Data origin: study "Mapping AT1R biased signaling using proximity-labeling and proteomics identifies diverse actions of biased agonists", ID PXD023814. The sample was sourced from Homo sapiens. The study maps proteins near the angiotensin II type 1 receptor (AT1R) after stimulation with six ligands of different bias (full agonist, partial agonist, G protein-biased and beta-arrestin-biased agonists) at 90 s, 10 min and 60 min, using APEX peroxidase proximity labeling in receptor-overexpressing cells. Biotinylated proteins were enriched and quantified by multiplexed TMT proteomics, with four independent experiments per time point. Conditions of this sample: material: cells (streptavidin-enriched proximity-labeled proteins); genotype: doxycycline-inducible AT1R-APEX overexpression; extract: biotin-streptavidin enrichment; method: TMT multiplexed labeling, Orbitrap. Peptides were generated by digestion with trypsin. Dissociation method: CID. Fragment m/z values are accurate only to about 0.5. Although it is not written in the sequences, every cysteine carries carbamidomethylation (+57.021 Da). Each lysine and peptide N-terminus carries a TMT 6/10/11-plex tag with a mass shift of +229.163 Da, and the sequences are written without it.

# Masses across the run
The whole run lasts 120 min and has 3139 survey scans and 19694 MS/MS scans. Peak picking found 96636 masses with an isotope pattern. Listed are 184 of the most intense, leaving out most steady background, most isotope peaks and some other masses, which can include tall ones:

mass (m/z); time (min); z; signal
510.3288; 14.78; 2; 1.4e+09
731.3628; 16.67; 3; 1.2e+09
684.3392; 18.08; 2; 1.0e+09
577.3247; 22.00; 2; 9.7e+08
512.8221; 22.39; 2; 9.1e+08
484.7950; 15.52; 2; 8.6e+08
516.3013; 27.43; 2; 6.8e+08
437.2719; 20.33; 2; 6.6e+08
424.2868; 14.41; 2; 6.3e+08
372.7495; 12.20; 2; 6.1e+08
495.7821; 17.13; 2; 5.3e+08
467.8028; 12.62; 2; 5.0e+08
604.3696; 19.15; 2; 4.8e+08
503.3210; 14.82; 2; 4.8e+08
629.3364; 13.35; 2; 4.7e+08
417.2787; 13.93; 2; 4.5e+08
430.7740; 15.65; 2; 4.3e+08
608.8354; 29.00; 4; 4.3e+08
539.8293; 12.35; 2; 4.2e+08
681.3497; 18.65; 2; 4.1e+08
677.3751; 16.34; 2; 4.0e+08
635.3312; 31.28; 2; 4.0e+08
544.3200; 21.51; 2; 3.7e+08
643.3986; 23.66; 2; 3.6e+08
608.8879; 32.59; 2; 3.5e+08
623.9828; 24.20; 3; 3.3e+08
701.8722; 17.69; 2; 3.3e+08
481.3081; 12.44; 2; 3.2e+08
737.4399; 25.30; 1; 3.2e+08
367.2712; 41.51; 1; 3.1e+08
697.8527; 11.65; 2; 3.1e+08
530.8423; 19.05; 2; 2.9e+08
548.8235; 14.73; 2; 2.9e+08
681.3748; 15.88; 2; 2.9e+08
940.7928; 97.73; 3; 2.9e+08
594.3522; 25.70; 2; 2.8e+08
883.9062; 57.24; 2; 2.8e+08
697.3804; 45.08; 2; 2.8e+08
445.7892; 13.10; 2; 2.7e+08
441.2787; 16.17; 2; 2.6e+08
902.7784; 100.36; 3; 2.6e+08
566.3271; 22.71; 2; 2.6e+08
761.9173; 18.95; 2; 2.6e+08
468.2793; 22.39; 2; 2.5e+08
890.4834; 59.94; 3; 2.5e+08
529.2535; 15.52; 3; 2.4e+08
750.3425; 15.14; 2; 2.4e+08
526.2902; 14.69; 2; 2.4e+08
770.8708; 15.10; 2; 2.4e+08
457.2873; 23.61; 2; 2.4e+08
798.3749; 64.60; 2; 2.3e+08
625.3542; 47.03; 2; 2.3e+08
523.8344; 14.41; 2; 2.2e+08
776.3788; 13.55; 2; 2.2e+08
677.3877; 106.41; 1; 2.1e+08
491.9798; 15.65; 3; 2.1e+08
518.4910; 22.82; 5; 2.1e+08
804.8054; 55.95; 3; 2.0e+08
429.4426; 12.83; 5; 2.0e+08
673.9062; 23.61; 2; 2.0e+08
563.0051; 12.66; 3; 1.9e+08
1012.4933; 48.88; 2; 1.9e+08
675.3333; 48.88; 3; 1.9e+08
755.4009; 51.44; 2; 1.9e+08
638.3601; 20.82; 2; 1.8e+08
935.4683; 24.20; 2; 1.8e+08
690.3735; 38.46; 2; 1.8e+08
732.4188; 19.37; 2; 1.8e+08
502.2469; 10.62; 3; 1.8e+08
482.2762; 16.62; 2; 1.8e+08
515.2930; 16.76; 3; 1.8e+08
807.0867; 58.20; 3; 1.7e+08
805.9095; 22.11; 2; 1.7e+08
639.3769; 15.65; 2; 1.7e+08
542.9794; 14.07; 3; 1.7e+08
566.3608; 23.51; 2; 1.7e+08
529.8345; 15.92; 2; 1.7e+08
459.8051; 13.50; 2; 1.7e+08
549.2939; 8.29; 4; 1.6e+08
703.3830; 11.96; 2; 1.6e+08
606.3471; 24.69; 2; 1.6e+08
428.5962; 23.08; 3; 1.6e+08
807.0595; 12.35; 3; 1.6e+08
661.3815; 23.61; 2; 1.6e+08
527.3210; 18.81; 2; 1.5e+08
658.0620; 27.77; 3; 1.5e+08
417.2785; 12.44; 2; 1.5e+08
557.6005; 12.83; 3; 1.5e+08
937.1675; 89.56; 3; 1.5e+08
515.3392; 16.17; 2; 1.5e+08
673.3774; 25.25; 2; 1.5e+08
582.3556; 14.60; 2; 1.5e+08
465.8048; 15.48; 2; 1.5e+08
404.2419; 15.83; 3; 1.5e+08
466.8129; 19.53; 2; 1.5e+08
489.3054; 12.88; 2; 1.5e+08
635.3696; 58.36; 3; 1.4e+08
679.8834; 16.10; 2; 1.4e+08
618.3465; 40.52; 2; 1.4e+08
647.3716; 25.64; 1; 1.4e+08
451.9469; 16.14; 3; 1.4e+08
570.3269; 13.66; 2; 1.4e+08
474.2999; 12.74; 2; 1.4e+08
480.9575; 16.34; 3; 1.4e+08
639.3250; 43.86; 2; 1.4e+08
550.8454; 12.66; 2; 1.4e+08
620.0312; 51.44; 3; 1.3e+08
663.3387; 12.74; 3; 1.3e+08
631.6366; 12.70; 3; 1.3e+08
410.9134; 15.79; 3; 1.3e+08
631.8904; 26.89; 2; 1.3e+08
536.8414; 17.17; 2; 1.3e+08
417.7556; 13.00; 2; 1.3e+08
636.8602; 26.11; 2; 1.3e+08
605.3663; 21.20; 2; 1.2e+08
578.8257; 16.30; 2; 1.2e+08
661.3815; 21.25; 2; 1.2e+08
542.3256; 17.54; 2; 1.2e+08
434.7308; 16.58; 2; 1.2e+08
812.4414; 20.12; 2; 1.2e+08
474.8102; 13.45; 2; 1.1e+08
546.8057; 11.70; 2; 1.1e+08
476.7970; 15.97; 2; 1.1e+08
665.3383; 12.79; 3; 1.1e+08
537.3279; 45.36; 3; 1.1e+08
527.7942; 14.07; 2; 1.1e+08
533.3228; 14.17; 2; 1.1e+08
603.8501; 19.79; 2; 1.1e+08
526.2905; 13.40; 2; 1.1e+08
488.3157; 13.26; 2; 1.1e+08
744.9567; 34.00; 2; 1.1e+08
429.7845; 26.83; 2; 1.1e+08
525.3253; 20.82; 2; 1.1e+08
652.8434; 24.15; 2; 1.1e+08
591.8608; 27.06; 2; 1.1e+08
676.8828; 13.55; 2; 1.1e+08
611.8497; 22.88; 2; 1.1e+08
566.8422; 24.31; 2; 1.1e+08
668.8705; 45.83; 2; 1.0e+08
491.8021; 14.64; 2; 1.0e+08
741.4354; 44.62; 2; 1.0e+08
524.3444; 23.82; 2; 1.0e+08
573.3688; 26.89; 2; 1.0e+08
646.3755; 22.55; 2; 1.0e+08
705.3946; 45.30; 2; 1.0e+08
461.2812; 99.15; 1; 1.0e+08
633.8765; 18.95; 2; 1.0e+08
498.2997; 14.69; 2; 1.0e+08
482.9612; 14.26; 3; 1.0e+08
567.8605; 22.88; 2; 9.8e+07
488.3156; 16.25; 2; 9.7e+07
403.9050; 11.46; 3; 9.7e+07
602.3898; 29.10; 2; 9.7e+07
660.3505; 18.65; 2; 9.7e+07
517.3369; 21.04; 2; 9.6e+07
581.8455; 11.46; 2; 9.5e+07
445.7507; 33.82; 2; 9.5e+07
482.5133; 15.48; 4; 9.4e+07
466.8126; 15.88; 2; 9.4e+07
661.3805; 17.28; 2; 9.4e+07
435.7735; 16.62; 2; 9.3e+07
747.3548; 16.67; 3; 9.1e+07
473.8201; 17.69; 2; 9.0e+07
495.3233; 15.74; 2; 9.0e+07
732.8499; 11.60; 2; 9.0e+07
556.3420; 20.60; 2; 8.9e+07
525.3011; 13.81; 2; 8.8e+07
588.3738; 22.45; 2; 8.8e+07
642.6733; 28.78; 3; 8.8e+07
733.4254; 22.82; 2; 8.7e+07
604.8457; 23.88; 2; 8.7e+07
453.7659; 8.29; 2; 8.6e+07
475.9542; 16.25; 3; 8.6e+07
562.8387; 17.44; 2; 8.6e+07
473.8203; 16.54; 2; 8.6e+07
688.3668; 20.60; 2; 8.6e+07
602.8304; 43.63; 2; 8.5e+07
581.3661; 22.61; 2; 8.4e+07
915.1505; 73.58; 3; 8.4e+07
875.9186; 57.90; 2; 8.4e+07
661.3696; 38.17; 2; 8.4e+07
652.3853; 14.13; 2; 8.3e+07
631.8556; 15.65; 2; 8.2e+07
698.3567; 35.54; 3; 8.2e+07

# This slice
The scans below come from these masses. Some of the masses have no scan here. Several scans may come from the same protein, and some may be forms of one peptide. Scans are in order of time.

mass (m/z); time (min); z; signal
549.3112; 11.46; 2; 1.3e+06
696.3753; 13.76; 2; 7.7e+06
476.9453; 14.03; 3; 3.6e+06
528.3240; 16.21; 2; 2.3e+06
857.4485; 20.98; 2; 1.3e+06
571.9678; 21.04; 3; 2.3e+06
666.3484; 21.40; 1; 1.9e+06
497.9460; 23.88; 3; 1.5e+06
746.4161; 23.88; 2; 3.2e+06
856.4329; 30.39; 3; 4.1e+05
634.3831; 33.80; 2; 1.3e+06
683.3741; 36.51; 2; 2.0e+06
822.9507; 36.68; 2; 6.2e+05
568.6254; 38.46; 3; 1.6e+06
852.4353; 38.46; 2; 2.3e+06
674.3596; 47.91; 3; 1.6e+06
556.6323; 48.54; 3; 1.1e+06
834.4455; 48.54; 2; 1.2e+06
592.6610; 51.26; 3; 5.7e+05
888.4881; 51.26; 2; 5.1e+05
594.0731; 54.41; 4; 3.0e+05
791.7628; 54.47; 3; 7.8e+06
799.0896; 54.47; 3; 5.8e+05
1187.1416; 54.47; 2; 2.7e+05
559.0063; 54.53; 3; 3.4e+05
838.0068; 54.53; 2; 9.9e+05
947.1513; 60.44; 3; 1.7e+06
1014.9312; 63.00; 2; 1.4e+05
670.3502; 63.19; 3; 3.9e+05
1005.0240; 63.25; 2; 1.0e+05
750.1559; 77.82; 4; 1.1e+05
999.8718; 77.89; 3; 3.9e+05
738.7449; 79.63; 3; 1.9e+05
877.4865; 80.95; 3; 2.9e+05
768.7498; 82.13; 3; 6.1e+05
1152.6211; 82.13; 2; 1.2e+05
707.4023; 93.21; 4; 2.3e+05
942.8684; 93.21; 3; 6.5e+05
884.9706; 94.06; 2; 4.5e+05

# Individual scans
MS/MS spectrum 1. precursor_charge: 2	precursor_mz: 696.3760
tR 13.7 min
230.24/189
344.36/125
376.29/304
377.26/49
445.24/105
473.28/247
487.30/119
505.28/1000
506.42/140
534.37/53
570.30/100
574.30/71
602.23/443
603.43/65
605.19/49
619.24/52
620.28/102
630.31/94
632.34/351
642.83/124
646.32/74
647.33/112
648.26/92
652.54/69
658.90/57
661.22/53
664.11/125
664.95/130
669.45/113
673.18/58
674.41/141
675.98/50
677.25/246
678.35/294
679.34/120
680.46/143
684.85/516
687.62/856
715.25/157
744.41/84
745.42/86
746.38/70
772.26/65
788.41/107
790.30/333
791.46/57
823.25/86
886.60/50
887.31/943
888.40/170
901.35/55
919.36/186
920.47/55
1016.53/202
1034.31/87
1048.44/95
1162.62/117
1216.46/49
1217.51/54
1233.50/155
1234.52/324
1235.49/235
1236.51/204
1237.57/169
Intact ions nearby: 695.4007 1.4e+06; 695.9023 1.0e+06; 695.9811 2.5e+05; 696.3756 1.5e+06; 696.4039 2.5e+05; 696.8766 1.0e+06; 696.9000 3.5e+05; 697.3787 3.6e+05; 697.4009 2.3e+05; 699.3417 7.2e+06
Annotated peaks:
| m/z | ion |
|---|---|
| 376.29 | y1 |
| 505.28 | y2 |
| 620.28 | y3 |
| 677.25 | y4 |
| 790.30 | y5 |
| 919.36 | y6 |
| 1048.44 | y7 |
| 344.36 | b1 |
| 473.28 | b2 |
| 602.23 | b3 |
| 715.25 | b4 |
| 887.31 | b6 |
| 1016.53 | b7 |
| 487.30 | y2-H2O |
| 901.35 | y6-H2O |
| 445.24 | a2 |
| 574.30 | a3 |
| 687.62 | prec-H2O^2 |
| 377.26 | y1 iso1 |
| 506.42 | y2 iso1 |
| 791.46 | y5 iso1 |
| 888.40 | b6 iso1 |
| 920.47 | y6 iso1 |
Assignment: NEELGDEK 0.99
From: Leucine-rich repeat and calponin homology domain-containing protein 2 (LRCH2, Q5VUJ6)

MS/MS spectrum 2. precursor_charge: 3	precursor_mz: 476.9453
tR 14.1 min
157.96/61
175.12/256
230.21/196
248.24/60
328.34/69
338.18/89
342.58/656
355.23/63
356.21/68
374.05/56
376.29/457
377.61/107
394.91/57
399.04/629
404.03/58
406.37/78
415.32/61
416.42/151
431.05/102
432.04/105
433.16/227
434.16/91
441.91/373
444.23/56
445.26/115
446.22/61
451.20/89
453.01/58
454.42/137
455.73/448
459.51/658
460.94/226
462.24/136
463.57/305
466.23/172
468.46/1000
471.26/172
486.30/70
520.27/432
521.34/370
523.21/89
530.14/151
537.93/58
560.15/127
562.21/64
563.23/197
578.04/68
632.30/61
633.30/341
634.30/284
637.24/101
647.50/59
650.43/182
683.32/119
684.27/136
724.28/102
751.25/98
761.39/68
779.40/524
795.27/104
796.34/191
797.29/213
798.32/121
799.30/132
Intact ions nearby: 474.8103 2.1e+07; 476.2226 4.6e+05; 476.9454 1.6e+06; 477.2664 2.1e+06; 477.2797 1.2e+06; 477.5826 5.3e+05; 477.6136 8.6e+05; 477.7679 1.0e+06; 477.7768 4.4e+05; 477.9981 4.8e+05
Annotated peaks:
| m/z | ion |
|---|---|
| 376.29 | y1 |
| 463.57 | y2 |
| 520.27 | y3 |
| 633.30 | y4 |
| 374.05 | y5^2 |
| 683.32 | b4 |
| 342.58 | b4^2 |
| 796.34 | b5 |
| 399.04 | b5^2 |
| 455.73 | b6^2 |
| 445.26 | y2-H2O |
| 471.26 | prec-H2O^3 |
Assignment: NDSHIIGSK 0.95
From: Leucine-rich repeat and calponin homology domain-containing protein 2 (LRCH2, Q5VUJ6)

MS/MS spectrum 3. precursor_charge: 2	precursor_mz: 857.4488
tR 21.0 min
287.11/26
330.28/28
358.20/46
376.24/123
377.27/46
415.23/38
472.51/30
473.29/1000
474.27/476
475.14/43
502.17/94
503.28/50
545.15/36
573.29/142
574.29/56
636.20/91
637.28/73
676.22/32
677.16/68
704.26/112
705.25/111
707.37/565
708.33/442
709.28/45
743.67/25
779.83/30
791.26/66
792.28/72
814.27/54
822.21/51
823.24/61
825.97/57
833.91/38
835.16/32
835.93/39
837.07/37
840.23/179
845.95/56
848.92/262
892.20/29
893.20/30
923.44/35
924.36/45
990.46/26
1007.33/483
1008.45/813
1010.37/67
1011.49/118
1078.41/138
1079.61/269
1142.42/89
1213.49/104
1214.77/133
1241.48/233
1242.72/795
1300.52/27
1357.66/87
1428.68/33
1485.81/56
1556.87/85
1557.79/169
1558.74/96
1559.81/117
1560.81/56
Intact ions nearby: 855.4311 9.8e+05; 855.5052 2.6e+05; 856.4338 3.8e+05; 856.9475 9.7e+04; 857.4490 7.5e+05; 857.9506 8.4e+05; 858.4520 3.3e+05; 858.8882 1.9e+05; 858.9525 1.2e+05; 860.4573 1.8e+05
Annotated peaks:
| m/z | ion |
|---|---|
| 376.24 | y1 |
| 473.29 | y2 |
| 636.20 | y3 |
| 707.37 | y4 |
| 923.44 | y6 |
| 1010.37 | y7 |
| 287.11 | b1 |
| 415.23 | b3 |
| 502.17 | b4 |
| 573.29 | b5 |
| 704.26 | b6 |
| 791.26 | b7 |
| 1007.33 | b9 |
| 1078.41 | b10 |
| 1241.48 | b11 |
| 330.28 | a2 |
| 545.15 | a5 |
| 676.22 | a6 |
| 1213.49 | a11 |
| 574.29 | b5 iso1 |
Assignment: GAGSAMSTDAYPK 0.99
From: Synaptosomal-associated protein 29 (SNAP29, O95721)

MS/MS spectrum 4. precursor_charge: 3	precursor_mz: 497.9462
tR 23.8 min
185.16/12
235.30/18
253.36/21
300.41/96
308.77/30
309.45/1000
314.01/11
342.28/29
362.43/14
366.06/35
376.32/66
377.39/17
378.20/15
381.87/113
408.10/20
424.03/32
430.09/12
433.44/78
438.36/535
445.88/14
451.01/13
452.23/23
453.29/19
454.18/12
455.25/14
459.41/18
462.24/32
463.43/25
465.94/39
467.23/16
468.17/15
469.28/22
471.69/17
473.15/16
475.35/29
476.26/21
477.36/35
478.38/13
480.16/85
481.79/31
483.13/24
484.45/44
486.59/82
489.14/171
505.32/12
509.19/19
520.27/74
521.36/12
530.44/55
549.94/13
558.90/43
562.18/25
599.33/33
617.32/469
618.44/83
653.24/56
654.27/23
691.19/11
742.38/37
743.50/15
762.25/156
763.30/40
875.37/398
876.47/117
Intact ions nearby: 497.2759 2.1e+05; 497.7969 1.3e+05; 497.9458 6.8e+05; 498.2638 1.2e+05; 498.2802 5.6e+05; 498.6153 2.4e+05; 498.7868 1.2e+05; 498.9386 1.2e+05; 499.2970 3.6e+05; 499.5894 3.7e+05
Annotated peaks:
| m/z | ion |
|---|---|
| 376.32 | y1 |
| 520.27 | y3 |
| 617.32 | y4 |
| 309.45 | y4^2 |
| 465.94 | y7^2 |
| 562.18 | b3 |
| 762.25 | b5 |
| 381.87 | b5^2 |
| 875.37 | b6 |
| 438.36 | b6^2 |
| 486.59 | b7^2 |
| 558.90 | b9^2 |
| 599.33 | y4-H2O |
| 377.39 | y1 iso1 |
| 521.36 | y3 iso1 |
| 618.44 | y4 iso1 |
| 763.30 | b5 iso1 |
| 876.47 | b6 iso1 |
Assignment: SMNEAIPSGK 0.99
From: Kin of IRRE-like protein 1 (KIRREL1, Q96J84)

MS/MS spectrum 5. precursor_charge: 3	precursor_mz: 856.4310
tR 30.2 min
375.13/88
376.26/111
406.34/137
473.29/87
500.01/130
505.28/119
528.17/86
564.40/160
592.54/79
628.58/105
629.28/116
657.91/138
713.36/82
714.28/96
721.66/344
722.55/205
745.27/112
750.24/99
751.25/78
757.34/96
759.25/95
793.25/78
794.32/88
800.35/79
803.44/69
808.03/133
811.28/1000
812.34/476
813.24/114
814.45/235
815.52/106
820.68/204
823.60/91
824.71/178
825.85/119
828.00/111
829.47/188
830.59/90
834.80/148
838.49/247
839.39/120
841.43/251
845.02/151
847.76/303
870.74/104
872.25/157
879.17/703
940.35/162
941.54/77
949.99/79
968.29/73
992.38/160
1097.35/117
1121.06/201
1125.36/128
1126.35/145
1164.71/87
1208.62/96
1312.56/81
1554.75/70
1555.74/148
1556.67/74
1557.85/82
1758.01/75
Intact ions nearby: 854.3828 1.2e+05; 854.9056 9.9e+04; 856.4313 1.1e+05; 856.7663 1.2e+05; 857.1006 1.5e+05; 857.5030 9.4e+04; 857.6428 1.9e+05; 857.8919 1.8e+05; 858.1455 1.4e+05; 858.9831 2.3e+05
Annotated peaks:
| m/z | ion |
|---|---|
| 375.13 | y3 |
| 714.28 | y6 |
| 811.28 | y7 |
| 406.34 | y7^2 |
| 940.35 | y8 |
| 1125.36 | y10 |
| 500.01 | b6^2 |
| 564.40 | b7^2 |
| 721.66 | b10^2 |
| 750.24 | b11^2 |
| 814.45 | b12^2 |
| 879.17 | b13^2 |
| 1097.35 | b17^2 |
| 793.25 | y7-H2O |
| 794.32 | y7-NH3 |
| 812.34 | y7 iso1 |
| 941.54 | y8 iso1 |
Assignment: RQELLEEEGEGQEPPLEAER 0.90
From: Capping protein-inhibiting regulator of actin dynamics (CRACD, Q6ZU35)

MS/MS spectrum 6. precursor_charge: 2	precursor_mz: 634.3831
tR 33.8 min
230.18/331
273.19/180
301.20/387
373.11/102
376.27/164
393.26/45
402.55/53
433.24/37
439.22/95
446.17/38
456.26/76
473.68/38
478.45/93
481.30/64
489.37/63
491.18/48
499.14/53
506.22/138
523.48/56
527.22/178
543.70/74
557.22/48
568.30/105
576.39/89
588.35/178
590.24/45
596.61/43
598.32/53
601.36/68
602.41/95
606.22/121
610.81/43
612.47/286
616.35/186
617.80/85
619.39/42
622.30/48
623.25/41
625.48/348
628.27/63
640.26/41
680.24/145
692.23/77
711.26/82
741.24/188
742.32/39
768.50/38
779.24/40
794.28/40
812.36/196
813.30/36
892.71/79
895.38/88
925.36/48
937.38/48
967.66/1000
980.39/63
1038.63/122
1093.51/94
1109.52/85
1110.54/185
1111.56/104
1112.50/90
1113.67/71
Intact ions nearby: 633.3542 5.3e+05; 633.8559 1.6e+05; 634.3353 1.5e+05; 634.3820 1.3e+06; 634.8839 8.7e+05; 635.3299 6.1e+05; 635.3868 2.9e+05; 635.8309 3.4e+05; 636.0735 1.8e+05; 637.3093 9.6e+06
Annotated peaks:
| m/z | ion |
|---|---|
| 456.26 | y4 |
| 557.22 | y5 |
| 628.27 | y6 |
| 741.24 | y7 |
| 967.66 | y9 |
| 301.20 | b1 |
| 527.22 | b3 |
| 640.26 | b4 |
| 711.26 | b5 |
| 812.36 | b6 |
| 980.39 | b8 |
| 1093.51 | b9 |
| 439.22 | y4-NH3 |
| 622.30 | b4-H2O |
| 794.28 | b6-H2O |
| 273.19 | a1 |
| 499.14 | a3 |
| 625.48 | prec-H2O^2 |
| 742.32 | y7 iso1 |
| 813.30 | b6 iso1 |
Assignment: APELATPAIR 0.99
From: Vascular endothelial growth factor receptor 3 (FLT4, P35916)

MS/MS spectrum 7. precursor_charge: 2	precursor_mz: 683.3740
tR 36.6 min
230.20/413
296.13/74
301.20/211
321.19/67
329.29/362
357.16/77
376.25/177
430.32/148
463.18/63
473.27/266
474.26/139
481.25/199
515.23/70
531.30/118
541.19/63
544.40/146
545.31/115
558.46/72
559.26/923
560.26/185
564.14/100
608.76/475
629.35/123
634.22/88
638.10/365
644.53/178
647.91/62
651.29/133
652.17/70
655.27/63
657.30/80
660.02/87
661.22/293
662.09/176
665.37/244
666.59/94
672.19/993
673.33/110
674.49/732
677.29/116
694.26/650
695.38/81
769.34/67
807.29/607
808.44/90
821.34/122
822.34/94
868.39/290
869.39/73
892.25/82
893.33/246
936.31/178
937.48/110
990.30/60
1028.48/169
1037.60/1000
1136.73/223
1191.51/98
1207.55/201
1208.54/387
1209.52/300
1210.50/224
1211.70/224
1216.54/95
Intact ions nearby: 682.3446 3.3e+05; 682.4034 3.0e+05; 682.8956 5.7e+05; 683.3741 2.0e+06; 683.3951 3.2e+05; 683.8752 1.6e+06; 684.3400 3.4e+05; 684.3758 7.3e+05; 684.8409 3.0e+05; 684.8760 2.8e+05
Annotated peaks:
| m/z | ion |
|---|---|
| 694.26 | y5 |
| 807.29 | y6 |
| 936.31 | y7 |
| 1037.60 | y8 |
| 329.29 | b1 |
| 430.32 | b2 |
| 559.26 | b3 |
| 672.19 | b4 |
| 769.34 | b5 |
| 868.39 | b6 |
| 1028.48 | b7 |
| 1191.51 | b8 |
| 321.19 | y2-NH3 |
| 677.29 | y5-NH3 |
| 541.19 | b3-H2O |
| 655.27 | b4-NH3 |
| 301.20 | a1 |
| 531.30 | a3 |
| 674.49 | prec-H2O^2 |
| 560.26 | b3 iso1 |
| 673.33 | b4 iso1 |
| 695.38 | y5 iso1 |
| 808.44 | y6 iso1 |
| 869.39 | b6 iso1 |
| 937.48 | y7 iso1 |
Assignment: VTEIPVCYR 0.99
From: Leucine-rich repeat and calponin homology domain-containing protein 2 (LRCH2, Q5VUJ6)

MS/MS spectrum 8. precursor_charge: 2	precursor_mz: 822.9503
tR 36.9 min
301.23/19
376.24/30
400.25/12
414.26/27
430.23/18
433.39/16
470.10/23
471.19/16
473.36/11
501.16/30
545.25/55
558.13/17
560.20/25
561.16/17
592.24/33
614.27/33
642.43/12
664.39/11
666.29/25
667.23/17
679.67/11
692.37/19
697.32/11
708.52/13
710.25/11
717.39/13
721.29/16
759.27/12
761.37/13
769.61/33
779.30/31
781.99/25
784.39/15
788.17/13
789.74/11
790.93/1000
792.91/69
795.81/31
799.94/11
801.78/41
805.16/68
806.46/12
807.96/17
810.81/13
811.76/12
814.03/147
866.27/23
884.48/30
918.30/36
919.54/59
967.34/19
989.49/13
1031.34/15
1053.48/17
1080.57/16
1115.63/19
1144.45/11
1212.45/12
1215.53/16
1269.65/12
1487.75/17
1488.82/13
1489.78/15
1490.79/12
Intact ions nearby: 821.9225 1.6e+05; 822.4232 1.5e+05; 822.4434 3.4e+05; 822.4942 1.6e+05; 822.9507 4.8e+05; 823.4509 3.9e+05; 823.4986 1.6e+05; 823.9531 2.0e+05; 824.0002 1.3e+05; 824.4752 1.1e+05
Annotated peaks:
| m/z | ion |
|---|---|
| 376.24 | y1 |
| 592.24 | y3 |
| 884.48 | y5 |
| 501.16 | b3 |
| 614.27 | b4 |
| 866.27 | y5-H2O |
| 814.03 | prec-H2O^2 |
Assignment: SLALM(ox)YESEK 0.90
From: Synaptosomal-associated protein 29 (SNAP29, O95721)

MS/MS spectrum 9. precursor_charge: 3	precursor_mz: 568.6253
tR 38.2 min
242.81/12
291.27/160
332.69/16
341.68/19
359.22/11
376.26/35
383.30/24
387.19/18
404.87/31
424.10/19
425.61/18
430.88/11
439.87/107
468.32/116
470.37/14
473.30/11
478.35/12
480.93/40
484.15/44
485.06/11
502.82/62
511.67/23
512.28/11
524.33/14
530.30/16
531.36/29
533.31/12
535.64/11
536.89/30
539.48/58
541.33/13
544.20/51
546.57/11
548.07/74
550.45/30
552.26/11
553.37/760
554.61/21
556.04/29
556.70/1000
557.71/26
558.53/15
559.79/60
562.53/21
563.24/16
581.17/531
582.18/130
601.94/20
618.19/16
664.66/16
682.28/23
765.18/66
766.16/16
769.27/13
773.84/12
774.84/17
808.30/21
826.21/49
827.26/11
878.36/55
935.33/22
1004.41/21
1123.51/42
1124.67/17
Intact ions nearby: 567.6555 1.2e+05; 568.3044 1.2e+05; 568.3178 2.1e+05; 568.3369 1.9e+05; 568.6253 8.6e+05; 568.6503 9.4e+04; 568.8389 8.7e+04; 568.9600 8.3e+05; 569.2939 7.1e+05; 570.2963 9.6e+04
Annotated peaks:
| m/z | ion |
|---|---|
| 484.15 | y4 |
| 581.17 | y5 |
| 291.27 | y5^2 |
| 682.28 | y6 |
| 769.27 | y7 |
| 826.21 | y8 |
| 544.20 | y10^2 |
| 878.36 | b5 |
| 439.87 | b5^2 |
| 935.33 | b6 |
| 468.32 | b6^2 |
| 511.67 | b7^2 |
| 1123.51 | b8 |
| 376.26 | y7-H2O^2 |
| 808.30 | y8-H2O |
| 1004.41 | b7-H2O |
| 502.82 | b7-H2O^2 |
| 553.37 | b8-H2O^2 |
| 485.06 | y4 iso1 |
| 582.18 | y5 iso1 |
| 827.26 | y8 iso1 |
| 1124.67 | b8 iso1 |
Assignment: VECFIGSTPPPDR 0.99
From: Kin of IRRE-like protein 1 (KIRREL1, Q96J84)

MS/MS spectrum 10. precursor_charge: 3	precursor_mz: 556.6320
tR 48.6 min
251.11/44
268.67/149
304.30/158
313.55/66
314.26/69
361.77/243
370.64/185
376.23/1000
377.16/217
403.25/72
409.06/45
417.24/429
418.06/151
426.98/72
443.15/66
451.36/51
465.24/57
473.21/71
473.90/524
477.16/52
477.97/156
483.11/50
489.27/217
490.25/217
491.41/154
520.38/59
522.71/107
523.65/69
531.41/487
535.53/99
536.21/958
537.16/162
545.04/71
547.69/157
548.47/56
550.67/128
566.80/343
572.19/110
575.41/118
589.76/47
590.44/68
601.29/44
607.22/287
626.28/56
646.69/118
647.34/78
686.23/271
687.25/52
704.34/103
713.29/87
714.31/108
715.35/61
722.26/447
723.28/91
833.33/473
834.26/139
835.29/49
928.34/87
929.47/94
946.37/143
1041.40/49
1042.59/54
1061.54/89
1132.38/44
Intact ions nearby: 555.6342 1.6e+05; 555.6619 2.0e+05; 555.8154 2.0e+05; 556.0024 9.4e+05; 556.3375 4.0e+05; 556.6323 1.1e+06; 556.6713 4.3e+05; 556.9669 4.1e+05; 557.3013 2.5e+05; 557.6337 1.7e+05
Annotated peaks:
| m/z | ion |
|---|---|
| 376.23 | y1 |
| 536.21 | y2 |
| 268.67 | y2^2 |
| 607.22 | y3 |
| 304.30 | y3^2 |
| 722.26 | y4 |
| 361.77 | y4^2 |
| 443.15 | b2 |
| 572.19 | b3 |
| 686.23 | b4 |
| 833.33 | b5 |
| 417.24 | b5^2 |
| 946.37 | b6 |
| 473.90 | b6^2 |
| 1061.54 | b7 |
| 531.41 | b7^2 |
| 1132.38 | b8 |
| 566.80 | b8^2 |
| 646.69 | b9^2 |
| 704.34 | y4-H2O |
| 550.67 | prec-H2O^3 |
| 377.16 | y1 iso1 |
| 537.16 | y2 iso1 |
| 687.25 | b4 iso1 |
| 723.28 | y4 iso1 |
| 834.26 | b5 iso1 |
Assignment: NVENFLDACK 0.99
From: Leucine-rich repeat and calponin homology domain-containing protein 2 (LRCH2, Q5VUJ6)

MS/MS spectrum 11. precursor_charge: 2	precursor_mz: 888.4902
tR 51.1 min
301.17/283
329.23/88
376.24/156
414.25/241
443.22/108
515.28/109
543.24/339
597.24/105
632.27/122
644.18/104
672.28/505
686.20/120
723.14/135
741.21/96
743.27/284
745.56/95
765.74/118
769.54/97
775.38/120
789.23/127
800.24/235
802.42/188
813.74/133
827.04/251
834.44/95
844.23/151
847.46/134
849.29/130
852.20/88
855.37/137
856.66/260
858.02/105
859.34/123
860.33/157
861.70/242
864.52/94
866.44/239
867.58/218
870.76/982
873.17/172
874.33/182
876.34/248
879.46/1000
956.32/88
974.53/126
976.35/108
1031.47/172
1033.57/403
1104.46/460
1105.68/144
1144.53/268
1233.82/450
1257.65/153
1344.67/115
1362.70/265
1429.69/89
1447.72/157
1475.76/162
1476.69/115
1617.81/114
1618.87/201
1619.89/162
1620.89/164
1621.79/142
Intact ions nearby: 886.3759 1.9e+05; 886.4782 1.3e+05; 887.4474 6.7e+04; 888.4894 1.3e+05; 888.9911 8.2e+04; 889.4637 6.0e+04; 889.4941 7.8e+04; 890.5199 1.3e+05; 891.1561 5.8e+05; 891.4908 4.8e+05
Annotated peaks:
| m/z | ion |
|---|---|
| 632.27 | y6 |
| 802.42 | y8 |
| 976.35 | y10 |
| 1033.57 | y11 |
| 1104.46 | y12 |
| 1233.82 | y13 |
| 1362.70 | y14 |
| 1475.76 | y15 |
| 301.17 | b1 |
| 414.25 | b2 |
| 543.24 | b3 |
| 672.28 | b4 |
| 743.27 | b5 |
| 800.24 | b6 |
| 974.53 | b8 |
| 1031.47 | b9 |
| 1144.53 | b10 |
| 1257.65 | b11 |
| 1344.67 | b12 |
| 515.28 | a3 |
| 859.34 | a7 |
| 879.46 | prec-H2O^2 |
| 1476.69 | y15 iso1 |
Assignment: ALEEAGSSGILSLSGR 0.99
From: Leucine-rich repeat and calponin homology domain-containing protein 2 (LRCH2, Q5VUJ6)

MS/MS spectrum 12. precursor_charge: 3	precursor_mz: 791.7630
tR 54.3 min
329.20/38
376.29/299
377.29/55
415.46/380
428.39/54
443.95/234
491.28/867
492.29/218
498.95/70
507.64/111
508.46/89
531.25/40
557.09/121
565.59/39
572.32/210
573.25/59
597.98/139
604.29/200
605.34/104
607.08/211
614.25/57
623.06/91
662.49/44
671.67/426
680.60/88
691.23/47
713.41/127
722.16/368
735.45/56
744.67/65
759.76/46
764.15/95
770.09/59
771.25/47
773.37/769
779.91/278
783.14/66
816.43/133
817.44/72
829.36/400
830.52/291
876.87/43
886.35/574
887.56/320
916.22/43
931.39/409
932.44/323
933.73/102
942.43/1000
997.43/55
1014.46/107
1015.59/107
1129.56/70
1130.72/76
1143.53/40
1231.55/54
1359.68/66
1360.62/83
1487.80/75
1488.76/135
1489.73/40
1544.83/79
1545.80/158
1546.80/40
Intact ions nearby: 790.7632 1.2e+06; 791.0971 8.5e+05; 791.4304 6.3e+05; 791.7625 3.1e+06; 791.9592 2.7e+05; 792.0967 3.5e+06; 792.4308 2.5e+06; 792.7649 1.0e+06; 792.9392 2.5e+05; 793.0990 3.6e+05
Annotated peaks:
| m/z | ion |
|---|---|
| 376.29 | y1 |
| 491.28 | y2 |
| 604.29 | y3 |
| 829.36 | y5 |
| 415.46 | y5^2 |
| 886.35 | y6 |
| 443.95 | y6^2 |
| 1014.46 | y7 |
| 507.64 | y7^2 |
| 1143.53 | y8 |
| 623.06 | y9^2 |
| 722.16 | y11^2 |
| 329.20 | b1 |
| 428.39 | b2 |
| 572.32 | b4 |
| 816.43 | b6 |
| 931.39 | b7 |
| 1129.56 | b9 |
| 565.59 | b9^2 |
| 1359.68 | b11 |
| 680.60 | b11^2 |
| 1487.80 | b12 |
| 1544.83 | b13 |
| 773.37 | b13^2 |
| 942.43 | b16^2 |
| 997.43 | y7-NH3 |
| 607.08 | b10-H2O^2 |
| 671.67 | b11-H2O^2 |
| 735.45 | b12-H2O^2 |
| 764.15 | b13-H2O^2 |
| 377.29 | y1 iso1 |
| 492.29 | y2 iso1 |
| 573.25 | b4 iso1 |
| 605.34 | y3 iso1 |
| 817.44 | b6 iso1 |
Assignment: VVGSPFDPTTEQGPQIDK 0.99
From: Retinal dehydrogenase 2 (ALDH1A2, O94788)

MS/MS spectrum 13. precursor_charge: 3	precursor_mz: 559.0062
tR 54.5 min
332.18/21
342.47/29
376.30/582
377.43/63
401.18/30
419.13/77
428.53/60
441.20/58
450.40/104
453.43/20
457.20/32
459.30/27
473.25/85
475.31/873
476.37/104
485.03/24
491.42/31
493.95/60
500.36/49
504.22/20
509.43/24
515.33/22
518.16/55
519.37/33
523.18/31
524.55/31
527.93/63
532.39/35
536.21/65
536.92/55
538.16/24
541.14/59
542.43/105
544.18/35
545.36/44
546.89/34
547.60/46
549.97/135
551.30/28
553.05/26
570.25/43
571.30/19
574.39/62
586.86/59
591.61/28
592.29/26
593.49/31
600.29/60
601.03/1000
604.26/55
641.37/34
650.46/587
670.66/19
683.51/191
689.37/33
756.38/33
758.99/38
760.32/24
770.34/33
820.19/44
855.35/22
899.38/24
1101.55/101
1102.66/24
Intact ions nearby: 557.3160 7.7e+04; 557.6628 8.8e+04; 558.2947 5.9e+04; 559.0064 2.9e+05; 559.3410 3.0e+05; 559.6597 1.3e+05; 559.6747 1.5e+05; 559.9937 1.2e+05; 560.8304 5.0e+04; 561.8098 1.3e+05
Annotated peaks:
| m/z | ion |
|---|---|
| 376.30 | y1 |
| 475.31 | y2 |
| 574.39 | y3 |
| 689.37 | y4 |
| 457.20 | b2 |
| 683.51 | b4 |
| 450.40 | b6^2 |
| 1101.55 | b8 |
| 551.30 | b8^2 |
| 601.03 | b9^2 |
| 650.46 | b10^2 |
| 542.43 | b8-H2O^2 or a3 |
| 377.43 | y1 iso1 |
| 476.37 | y2 iso1 |
| 1102.66 | b8 iso1 |
Assignment: NILLSESDVVK 0.99
From: Vascular endothelial growth factor receptor 3 (FLT4, P35916)

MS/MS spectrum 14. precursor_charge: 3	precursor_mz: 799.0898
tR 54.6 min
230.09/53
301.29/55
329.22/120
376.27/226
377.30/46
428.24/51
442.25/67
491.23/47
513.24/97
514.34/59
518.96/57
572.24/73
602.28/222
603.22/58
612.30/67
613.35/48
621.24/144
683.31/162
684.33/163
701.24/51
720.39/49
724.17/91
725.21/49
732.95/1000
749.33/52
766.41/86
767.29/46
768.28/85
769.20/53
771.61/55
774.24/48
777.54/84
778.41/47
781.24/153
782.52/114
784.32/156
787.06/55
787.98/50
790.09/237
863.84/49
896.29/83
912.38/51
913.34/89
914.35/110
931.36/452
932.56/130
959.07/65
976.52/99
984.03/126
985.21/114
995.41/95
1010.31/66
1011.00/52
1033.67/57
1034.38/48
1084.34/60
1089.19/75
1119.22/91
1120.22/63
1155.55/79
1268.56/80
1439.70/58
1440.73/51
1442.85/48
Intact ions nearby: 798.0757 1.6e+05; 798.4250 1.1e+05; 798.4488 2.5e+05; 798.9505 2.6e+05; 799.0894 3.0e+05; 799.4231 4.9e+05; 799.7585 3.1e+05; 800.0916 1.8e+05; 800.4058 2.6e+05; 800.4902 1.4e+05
Annotated peaks: none
Assignment: unidentified

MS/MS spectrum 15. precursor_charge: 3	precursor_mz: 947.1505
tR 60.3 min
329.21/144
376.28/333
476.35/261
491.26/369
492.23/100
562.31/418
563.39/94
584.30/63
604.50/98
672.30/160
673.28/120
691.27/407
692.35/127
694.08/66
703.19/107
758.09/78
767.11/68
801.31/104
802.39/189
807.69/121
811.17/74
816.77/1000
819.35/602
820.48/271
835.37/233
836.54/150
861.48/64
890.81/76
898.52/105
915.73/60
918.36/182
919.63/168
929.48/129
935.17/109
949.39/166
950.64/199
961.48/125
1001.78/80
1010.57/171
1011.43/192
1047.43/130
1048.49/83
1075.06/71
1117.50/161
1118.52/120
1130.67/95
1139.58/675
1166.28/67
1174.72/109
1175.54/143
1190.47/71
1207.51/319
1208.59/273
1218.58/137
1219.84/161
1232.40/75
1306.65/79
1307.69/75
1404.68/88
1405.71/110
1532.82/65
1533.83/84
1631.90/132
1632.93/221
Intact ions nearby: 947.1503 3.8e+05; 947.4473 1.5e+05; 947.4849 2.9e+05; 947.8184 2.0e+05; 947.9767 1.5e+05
Annotated peaks:
| m/z | ion |
|---|---|
| 376.28 | y1 |
| 491.26 | y2 |
| 562.31 | y3 |
| 691.27 | y4 |
| 819.35 | y5 |
| 918.36 | y6 |
| 1207.51 | y8 |
| 604.50 | y8^2 |
| 1306.65 | y9 |
| 811.17 | y12^2 |
| 861.48 | y13^2 |
| 329.21 | b1 |
| 476.35 | b2 |
| 672.30 | b4 |
| 835.37 | b5 |
| 950.64 | b6 |
| 1219.84 | b9 |
| 1405.71 | b11 |
| 703.19 | b11^2 |
| 1533.83 | b12 |
| 1632.93 | b13 |
| 816.77 | b13^2 |
| 961.48 | b15^2 |
| 1011.43 | b16^2 |
| 1075.06 | b17^2 |
| 1139.58 | b18^2 |
| 1175.54 | b19^2 |
| 1232.40 | b20^2 |
| 801.31 | y5-H2O |
| 1190.47 | y8-NH3 |
| 1130.67 | b18-H2O^2 |
| 1166.28 | b19-H2O^2 |
| 1047.43 | y7 or b7 |
| 492.23 | y2 iso1 |
| 563.39 | y3 iso1 |
| 692.35 | y4 iso1 |
| 820.48 | y5 iso1 |
| 836.54 | b5 iso1 |
| 1208.59 | y8 iso1 |
| 1307.69 | y9 iso1 |
Assignment: VFPVYN(deam)PATGEQVCEVQEADK 0.80; VFPVYNPATGEQ(deam)VCEVQEADK 0.05
Positional isomers that this scan does not fully resolve.
From: Retinal dehydrogenase 2 (ALDH1A2, O94788)

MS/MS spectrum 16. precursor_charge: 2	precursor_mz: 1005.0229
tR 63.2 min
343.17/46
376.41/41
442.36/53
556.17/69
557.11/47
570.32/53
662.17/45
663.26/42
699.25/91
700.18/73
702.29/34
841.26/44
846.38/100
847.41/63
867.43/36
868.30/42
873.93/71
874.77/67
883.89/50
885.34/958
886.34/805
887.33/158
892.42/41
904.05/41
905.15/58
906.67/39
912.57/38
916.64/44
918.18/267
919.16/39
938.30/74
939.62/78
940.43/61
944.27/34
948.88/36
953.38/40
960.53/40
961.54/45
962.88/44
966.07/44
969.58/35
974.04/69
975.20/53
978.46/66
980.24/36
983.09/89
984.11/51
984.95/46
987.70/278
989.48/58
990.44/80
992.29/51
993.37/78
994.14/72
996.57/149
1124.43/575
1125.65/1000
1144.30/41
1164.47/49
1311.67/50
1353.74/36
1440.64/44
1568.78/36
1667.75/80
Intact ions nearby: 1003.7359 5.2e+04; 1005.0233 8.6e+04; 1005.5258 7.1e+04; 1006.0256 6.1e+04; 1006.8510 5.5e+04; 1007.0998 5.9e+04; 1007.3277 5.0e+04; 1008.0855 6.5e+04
Annotated peaks:
| m/z | ion |
|---|---|
| 556.17 | y5 |
| 885.34 | y8 |
| 343.17 | b1 |
| 570.32 | b3 |
| 699.25 | b4 |
| 846.38 | b5 |
| 1124.43 | b7 |
| 868.30 | y8-NH3 |
| 847.41 | b5 iso1 |
Assignment: IVQEFYDPMTPVNAR 0.99
From: Claudin-1 (CLDN1, O95832)

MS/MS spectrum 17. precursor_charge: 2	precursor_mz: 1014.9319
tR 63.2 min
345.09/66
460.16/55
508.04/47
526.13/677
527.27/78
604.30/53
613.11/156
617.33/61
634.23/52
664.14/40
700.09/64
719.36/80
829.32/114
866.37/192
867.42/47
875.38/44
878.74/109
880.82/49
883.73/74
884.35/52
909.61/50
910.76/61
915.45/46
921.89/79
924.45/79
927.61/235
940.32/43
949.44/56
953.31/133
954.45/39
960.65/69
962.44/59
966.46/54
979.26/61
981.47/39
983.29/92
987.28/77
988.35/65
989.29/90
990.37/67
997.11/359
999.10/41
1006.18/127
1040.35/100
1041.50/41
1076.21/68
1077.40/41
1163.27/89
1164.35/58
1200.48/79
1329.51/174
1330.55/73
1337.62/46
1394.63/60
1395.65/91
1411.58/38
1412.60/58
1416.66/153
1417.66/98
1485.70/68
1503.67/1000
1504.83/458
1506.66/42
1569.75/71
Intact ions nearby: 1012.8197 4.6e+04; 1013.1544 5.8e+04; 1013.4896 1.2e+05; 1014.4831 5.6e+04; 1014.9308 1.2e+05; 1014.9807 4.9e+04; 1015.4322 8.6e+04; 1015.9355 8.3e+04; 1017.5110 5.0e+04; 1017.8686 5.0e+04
Annotated peaks: none
Assignment: none found

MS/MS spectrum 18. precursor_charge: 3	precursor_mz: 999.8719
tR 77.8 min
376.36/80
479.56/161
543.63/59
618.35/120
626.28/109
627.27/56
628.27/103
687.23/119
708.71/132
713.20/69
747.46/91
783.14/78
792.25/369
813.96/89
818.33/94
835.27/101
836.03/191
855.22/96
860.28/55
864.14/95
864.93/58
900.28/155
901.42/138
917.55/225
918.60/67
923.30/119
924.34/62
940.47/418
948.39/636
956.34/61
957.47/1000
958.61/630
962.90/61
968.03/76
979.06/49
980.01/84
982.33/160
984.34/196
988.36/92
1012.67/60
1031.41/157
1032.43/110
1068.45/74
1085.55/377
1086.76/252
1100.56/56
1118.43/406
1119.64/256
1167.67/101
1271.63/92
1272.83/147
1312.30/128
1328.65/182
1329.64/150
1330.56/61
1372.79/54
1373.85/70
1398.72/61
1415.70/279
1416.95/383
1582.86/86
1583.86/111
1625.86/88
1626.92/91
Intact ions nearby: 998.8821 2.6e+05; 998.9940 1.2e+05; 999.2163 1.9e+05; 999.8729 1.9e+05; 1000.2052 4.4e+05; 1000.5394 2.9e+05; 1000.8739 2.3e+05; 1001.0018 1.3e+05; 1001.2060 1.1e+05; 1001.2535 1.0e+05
Annotated peaks:
| m/z | ion |
|---|---|
| 376.36 | y1 |
| 618.35 | y3 |
| 747.46 | y4 |
| 957.47 | y6 |
| 1085.55 | y7 |
| 1271.63 | y8 |
| 1372.79 | y9 |
| 1582.86 | y11 |
| 792.25 | y11^2 |
| 835.27 | y12^2 |
| 940.47 | y14^2 |
| 984.34 | y15^2 |
| 818.33 | b6 |
| 917.55 | b7 |
| 1031.41 | b8 |
| 1118.43 | b9 |
| 1328.65 | b11 |
| 1415.70 | b12 |
| 708.71 | b12^2 |
| 1625.86 | b14 |
| 864.14 | b15^2 |
| 1068.45 | y7-NH3 |
| 1100.56 | b9-H2O |
| 1398.72 | b12-NH3 |
| 948.39 | b16-H2O^2 or b16-NH3^2 |
| 918.60 | b7 iso1 |
| 958.61 | y6 iso1 |
| 1032.43 | b8 iso1 |
| 1329.64 | b11 iso1 |
| 1626.92 | b14 iso1 |
Assignment: SVSADEVNSPLSPLTWQPLENQK 0.99
From: Leucine-rich repeat and calponin homology domain-containing protein 2 (LRCH2, Q5VUJ6)

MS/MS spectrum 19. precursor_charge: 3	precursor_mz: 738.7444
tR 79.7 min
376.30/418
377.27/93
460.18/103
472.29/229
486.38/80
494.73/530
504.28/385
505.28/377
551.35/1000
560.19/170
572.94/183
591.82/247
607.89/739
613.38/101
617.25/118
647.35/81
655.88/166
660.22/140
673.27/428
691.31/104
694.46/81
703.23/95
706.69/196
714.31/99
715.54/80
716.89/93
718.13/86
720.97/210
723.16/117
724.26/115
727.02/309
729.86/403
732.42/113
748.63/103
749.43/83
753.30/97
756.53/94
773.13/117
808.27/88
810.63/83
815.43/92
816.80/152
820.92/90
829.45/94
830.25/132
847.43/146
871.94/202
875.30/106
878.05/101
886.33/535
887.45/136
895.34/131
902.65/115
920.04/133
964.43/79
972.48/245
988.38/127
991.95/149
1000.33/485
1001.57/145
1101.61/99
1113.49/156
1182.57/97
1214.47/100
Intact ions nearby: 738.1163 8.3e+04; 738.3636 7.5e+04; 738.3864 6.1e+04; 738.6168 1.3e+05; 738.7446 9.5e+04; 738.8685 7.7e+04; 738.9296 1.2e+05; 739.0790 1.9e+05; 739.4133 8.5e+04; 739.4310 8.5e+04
Annotated peaks:
| m/z | ion |
|---|---|
| 886.33 | y8 |
| 1000.33 | y9 |
| 1113.49 | y10 |
| 660.22 | b4 |
| 875.30 | b6 |
| 988.38 | b7 |
| 494.73 | b7^2 |
| 1101.61 | b8 |
| 551.35 | b8^2 |
| 1214.47 | b9 |
| 607.89 | b9^2 |
| 991.95 | b16^2 |
| 460.18 | y4 or b2 |
| 878.05 | y16^2 or b14^2 |
| 887.45 | y8 iso1 |
Assignment: ETTVSQLLINPTDLDIGR 0.90
From: Kin of IRRE-like protein 1 (KIRREL1, Q96J84)

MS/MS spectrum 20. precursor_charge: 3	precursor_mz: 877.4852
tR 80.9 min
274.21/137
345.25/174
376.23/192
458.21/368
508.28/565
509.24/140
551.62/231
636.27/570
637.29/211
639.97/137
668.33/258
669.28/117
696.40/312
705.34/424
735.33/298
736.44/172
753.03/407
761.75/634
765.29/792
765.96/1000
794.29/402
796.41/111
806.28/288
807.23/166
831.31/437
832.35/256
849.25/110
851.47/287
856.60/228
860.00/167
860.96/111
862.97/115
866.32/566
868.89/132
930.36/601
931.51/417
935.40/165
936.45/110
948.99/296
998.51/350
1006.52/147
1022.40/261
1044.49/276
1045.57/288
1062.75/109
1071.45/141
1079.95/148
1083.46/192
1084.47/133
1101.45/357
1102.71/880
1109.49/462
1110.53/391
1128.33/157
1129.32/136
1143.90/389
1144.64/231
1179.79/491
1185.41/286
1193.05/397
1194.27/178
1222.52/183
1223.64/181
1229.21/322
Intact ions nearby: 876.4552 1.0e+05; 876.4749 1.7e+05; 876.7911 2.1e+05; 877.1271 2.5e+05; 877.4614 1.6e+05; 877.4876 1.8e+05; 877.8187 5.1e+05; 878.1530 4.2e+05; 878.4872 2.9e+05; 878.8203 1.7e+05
Annotated peaks:
| m/z | ion |
|---|---|
| 274.21 | y2 |
| 345.25 | y3 |
| 508.28 | y4 |
| 636.27 | y5 |
| 735.33 | y6 |
| 806.28 | y7 |
| 935.40 | y8 |
| 1022.40 | y9 |
| 1109.49 | y10 |
| 1222.52 | y11 |
| 765.29 | y14^2 |
| 794.29 | y15^2 |
| 458.21 | b2 |
| 831.31 | b5 |
| 930.36 | b6 |
| 1044.49 | b7 |
| 1101.45 | b8 |
| 705.34 | b11^2 |
| 761.75 | b12^2 |
| 948.99 | b16^2 |
| 998.51 | b17^2 |
| 1143.90 | b19^2 |
| 1083.46 | b8-H2O |
| 668.33 | b4 or y12^2 |
| 509.24 | y4 iso1 |
| 637.29 | y5 iso1 |
| 736.44 | y6 iso1 |
| 807.23 | y7 iso1 |
| 832.35 | b5 iso1 |
| 931.51 | b6 iso1 |
| 936.45 | y8 iso1 |
| 1110.53 | y10 iso1 |
Assignment: EVPLYVNGPPIISSEAVQYAVR 0.99
From: Kin of IRRE-like protein 1 (KIRREL1, Q96J84)

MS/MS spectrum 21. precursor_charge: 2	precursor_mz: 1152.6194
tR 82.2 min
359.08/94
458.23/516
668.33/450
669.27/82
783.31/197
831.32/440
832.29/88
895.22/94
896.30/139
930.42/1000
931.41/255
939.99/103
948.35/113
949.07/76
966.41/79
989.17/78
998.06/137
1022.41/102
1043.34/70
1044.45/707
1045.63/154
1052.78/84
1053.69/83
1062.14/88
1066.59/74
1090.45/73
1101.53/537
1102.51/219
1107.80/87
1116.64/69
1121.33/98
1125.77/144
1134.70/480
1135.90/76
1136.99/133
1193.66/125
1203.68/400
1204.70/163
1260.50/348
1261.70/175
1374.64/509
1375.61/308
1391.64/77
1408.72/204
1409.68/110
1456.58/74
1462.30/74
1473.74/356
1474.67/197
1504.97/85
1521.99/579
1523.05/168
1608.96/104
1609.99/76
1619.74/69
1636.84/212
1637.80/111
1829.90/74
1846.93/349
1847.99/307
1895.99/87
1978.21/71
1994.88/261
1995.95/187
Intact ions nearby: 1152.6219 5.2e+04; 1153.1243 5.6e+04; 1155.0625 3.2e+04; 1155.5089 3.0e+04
Relative to scan 20, the neutral mass is about 326.21 Da lighter. Recurring here: scan 20's b2, b5, b6, b7 and b8. Moved by the same mass: that scan's y10 to 783.31 (y7 here), y11 to 896.30 (y8 here).
Annotated peaks:
| m/z | ion |
|---|---|
| 783.31 | y7 |
| 896.30 | y8 |
| 1203.68 | y11 |
| 1260.50 | y12 |
| 1374.64 | y13 |
| 1473.74 | y14 |
| 1636.84 | y15 |
| 1846.93 | y17 |
| 359.08 | b1 |
| 458.23 | b2 |
| 668.33 | b4 |
| 831.32 | b5 |
| 930.42 | b6 |
| 1044.45 | b7 |
| 1101.53 | b8 |
| 1408.72 | b11 |
| 1521.99 | b12 |
| 1608.96 | b13 |
| 1895.99 | b16 |
| 1994.88 | b17 |
| 1456.58 | y14-NH3 |
| 1619.74 | y15-NH3 |
| 1829.90 | y17-NH3 |
| 1391.64 | b11-NH3 |
| 1504.97 | b12-NH3 |
| 1978.21 | b17-NH3 |
| 669.27 | b4 iso1 |
| 832.29 | b5 iso1 |
| 931.41 | b6 iso1 |
| 1045.63 | b7 iso1 |
| 1102.51 | b8 iso1 |
| 1204.70 | y11 iso1 |
| 1261.70 | y12 iso1 |
| 1375.61 | y13 iso1 |
| 1409.68 | b11 iso1 |
| 1474.67 | y14 iso1 |
| 1523.05 | b12 iso1 |
| 1609.99 | b13 iso1 |
| 1637.80 | y15 iso1 |
| 1847.99 | y17 iso1 |
| 1995.95 | b17 iso1 |
Assignment: EVPLYVNGPPIISSEAVQY 0.99
From: Kin of IRRE-like protein 1 (KIRREL1, Q96J84)

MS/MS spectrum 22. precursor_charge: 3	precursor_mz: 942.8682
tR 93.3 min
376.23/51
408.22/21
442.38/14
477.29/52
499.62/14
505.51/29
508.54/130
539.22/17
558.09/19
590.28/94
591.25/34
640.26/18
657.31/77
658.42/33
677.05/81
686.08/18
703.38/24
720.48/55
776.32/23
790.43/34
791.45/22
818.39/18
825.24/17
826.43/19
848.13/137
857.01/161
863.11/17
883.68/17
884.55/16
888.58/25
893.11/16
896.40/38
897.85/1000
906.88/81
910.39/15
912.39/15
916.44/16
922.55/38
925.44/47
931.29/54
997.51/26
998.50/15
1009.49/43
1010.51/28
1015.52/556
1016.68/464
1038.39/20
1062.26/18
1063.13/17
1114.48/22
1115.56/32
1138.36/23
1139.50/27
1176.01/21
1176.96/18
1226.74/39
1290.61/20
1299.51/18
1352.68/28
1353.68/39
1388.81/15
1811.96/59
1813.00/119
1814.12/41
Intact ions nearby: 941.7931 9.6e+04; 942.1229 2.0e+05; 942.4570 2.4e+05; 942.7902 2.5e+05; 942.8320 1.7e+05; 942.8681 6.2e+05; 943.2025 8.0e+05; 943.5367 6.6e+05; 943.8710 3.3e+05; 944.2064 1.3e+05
Annotated peaks:
| m/z | ion |
|---|---|
| 376.23 | y1 |
| 477.29 | y2 |
| 590.28 | y3 |
| 703.38 | y4 |
| 790.43 | y5 |
| 1015.52 | y7 |
| 508.54 | y7^2 |
| 1114.48 | y8 |
| 657.31 | b4 |
| 896.40 | b7 |
| 1009.49 | b8 |
| 1352.68 | b11 |
| 677.05 | b11^2 |
| 720.48 | b12^2 |
| 857.01 | b15^2 |
| 1811.96 | b16 |
| 906.88 | b16^2 |
| 1176.01 | b21^2 |
| 997.51 | y7-H2O |
| 848.13 | b15-H2O^2 |
| 897.85 | b16-H2O^2 |
| 591.25 | y3 iso1 |
| 658.42 | b4 iso1 |
| 791.45 | y5 iso1 |
| 998.50 | y7-H2O iso1 |
| 1010.51 | b8 iso1 |
Assignment: SLNLPAAIEDVSGDTVPQSILTK 0.99
From: Programmed cell death 6-interacting protein (PDCD6IP, Q8WUM4)

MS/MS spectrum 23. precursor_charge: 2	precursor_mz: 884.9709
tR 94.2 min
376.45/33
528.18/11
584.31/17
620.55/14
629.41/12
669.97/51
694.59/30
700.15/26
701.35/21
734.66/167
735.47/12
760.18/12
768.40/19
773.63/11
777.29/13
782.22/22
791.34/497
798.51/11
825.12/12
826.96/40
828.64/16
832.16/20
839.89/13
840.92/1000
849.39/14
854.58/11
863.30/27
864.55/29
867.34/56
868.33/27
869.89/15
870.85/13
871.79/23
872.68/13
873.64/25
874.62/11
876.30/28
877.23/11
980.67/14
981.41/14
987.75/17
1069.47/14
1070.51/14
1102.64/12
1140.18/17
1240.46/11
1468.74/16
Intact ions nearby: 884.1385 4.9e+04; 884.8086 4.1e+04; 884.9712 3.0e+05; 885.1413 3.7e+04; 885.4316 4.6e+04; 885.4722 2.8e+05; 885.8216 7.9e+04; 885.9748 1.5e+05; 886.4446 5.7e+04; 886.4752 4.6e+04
Annotated peaks:
| m/z | ion |
|---|---|
| 791.34 | y7 |
| 700.15 | b5 |
| 863.30 | b6 |
Assignment: NLATAYDNFVELVA 0.70
From: Programmed cell death 6-interacting protein (PDCD6IP, Q8WUM4), if the peptide is right

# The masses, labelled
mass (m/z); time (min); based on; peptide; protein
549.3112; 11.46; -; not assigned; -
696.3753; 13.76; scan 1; NEELGDEK; LRCH2
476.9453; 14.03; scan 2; NDSHIIGSK; LRCH2
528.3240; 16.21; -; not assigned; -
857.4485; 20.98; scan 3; GAGSAMSTDAYPK; SNAP29
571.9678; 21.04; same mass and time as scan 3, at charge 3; GAGSAMSTDAYPK; SNAP29
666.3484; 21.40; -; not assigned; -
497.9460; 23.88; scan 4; SMNEAIPSGK; KIRREL1
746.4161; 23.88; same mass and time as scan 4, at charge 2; SMNEAIPSGK; KIRREL1
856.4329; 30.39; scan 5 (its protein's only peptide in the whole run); RQELLEEEGEGQEPPLEAER; CRACD (rests on one peptide)
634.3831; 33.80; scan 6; APELATPAIR; FLT4
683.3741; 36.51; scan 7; VTEIPVCYR; LRCH2
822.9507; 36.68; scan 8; SLALM(ox)YESEK; SNAP29
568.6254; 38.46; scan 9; VECFIGSTPPPDR; KIRREL1
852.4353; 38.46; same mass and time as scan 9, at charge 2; VECFIGSTPPPDR; KIRREL1
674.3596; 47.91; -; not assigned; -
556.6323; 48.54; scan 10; NVENFLDACK; LRCH2
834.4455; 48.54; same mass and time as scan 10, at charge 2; NVENFLDACK; LRCH2
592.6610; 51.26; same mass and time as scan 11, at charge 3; ALEEAGSSGILSLSGR; LRCH2
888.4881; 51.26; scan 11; ALEEAGSSGILSLSGR; LRCH2
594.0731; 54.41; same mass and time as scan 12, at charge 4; VVGSPFDPTTEQGPQIDK; ALDH1A2
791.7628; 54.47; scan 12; VVGSPFDPTTEQGPQIDK; ALDH1A2
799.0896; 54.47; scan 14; not assigned; -
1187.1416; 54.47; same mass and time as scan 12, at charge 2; VVGSPFDPTTEQGPQIDK; ALDH1A2
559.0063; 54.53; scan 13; NILLSESDVVK; FLT4
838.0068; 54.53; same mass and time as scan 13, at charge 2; NILLSESDVVK; FLT4
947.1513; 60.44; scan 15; VFPVYN(deam)PATGEQVCEVQEADK (site uncertain); ALDH1A2
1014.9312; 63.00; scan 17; not assigned; -
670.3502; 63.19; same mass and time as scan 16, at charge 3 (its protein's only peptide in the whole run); IVQEFYDPMTPVNAR; CLDN1 (rests on one peptide)
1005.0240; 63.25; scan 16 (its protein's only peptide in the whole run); IVQEFYDPMTPVNAR; CLDN1 (rests on one peptide)
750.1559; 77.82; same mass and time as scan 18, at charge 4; SVSADEVNSPLSPLTWQPLENQK; LRCH2
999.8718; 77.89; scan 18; SVSADEVNSPLSPLTWQPLENQK; LRCH2
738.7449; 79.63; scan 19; ETTVSQLLINPTDLDIGR; KIRREL1
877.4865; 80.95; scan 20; EVPLYVNGPPIISSEAVQYAVR; KIRREL1
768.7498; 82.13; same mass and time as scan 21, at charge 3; EVPLYVNGPPIISSEAVQY; KIRREL1
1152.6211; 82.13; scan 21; EVPLYVNGPPIISSEAVQY; KIRREL1
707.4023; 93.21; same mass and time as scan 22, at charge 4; SLNLPAAIEDVSGDTVPQSILTK; PDCD6IP
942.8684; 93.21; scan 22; SLNLPAAIEDVSGDTVPQSILTK; PDCD6IP
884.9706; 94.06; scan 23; NLATAYDNFVELVA (uncertain); PDCD6IP, if the peptide is right

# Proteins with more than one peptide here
- Scans 1, 2, 7, 10, 11 and 18: 6 peptides of Leucine-rich repeat and calponin homology domain-containing protein 2 (LRCH2, Q5VUJ6). These scans cover residues 83-98, 259-267, 386-394, 444-451, 510-532 and 711-720 of its 765 residues.
- Scans 3 and 8: 2 peptides of Synaptosomal-associated protein 29 (SNAP29, O95721). These scans cover residues 63-72 and 179-191 of its 258 residues.
- Scans 4, 9, 19, 20 and 21: 5 peptides of Kin of IRRE-like protein 1 (KIRREL1, Q96J84). These scans cover residues 179-196, 202-211, 384-405 and 411-423 of its 757 residues.
- Scans 6 and 13: 2 peptides of Vascular endothelial growth factor receptor 3 (FLT4, P35916). These scans cover residues 1042-1052 and 1136-1145 of its 1363 residues.
- Scans 12 and 15: 2 peptides of Retinal dehydrogenase 2 (ALDH1A2, O94788). These scans cover residues 54-74 and 348-365 of its 518 residues.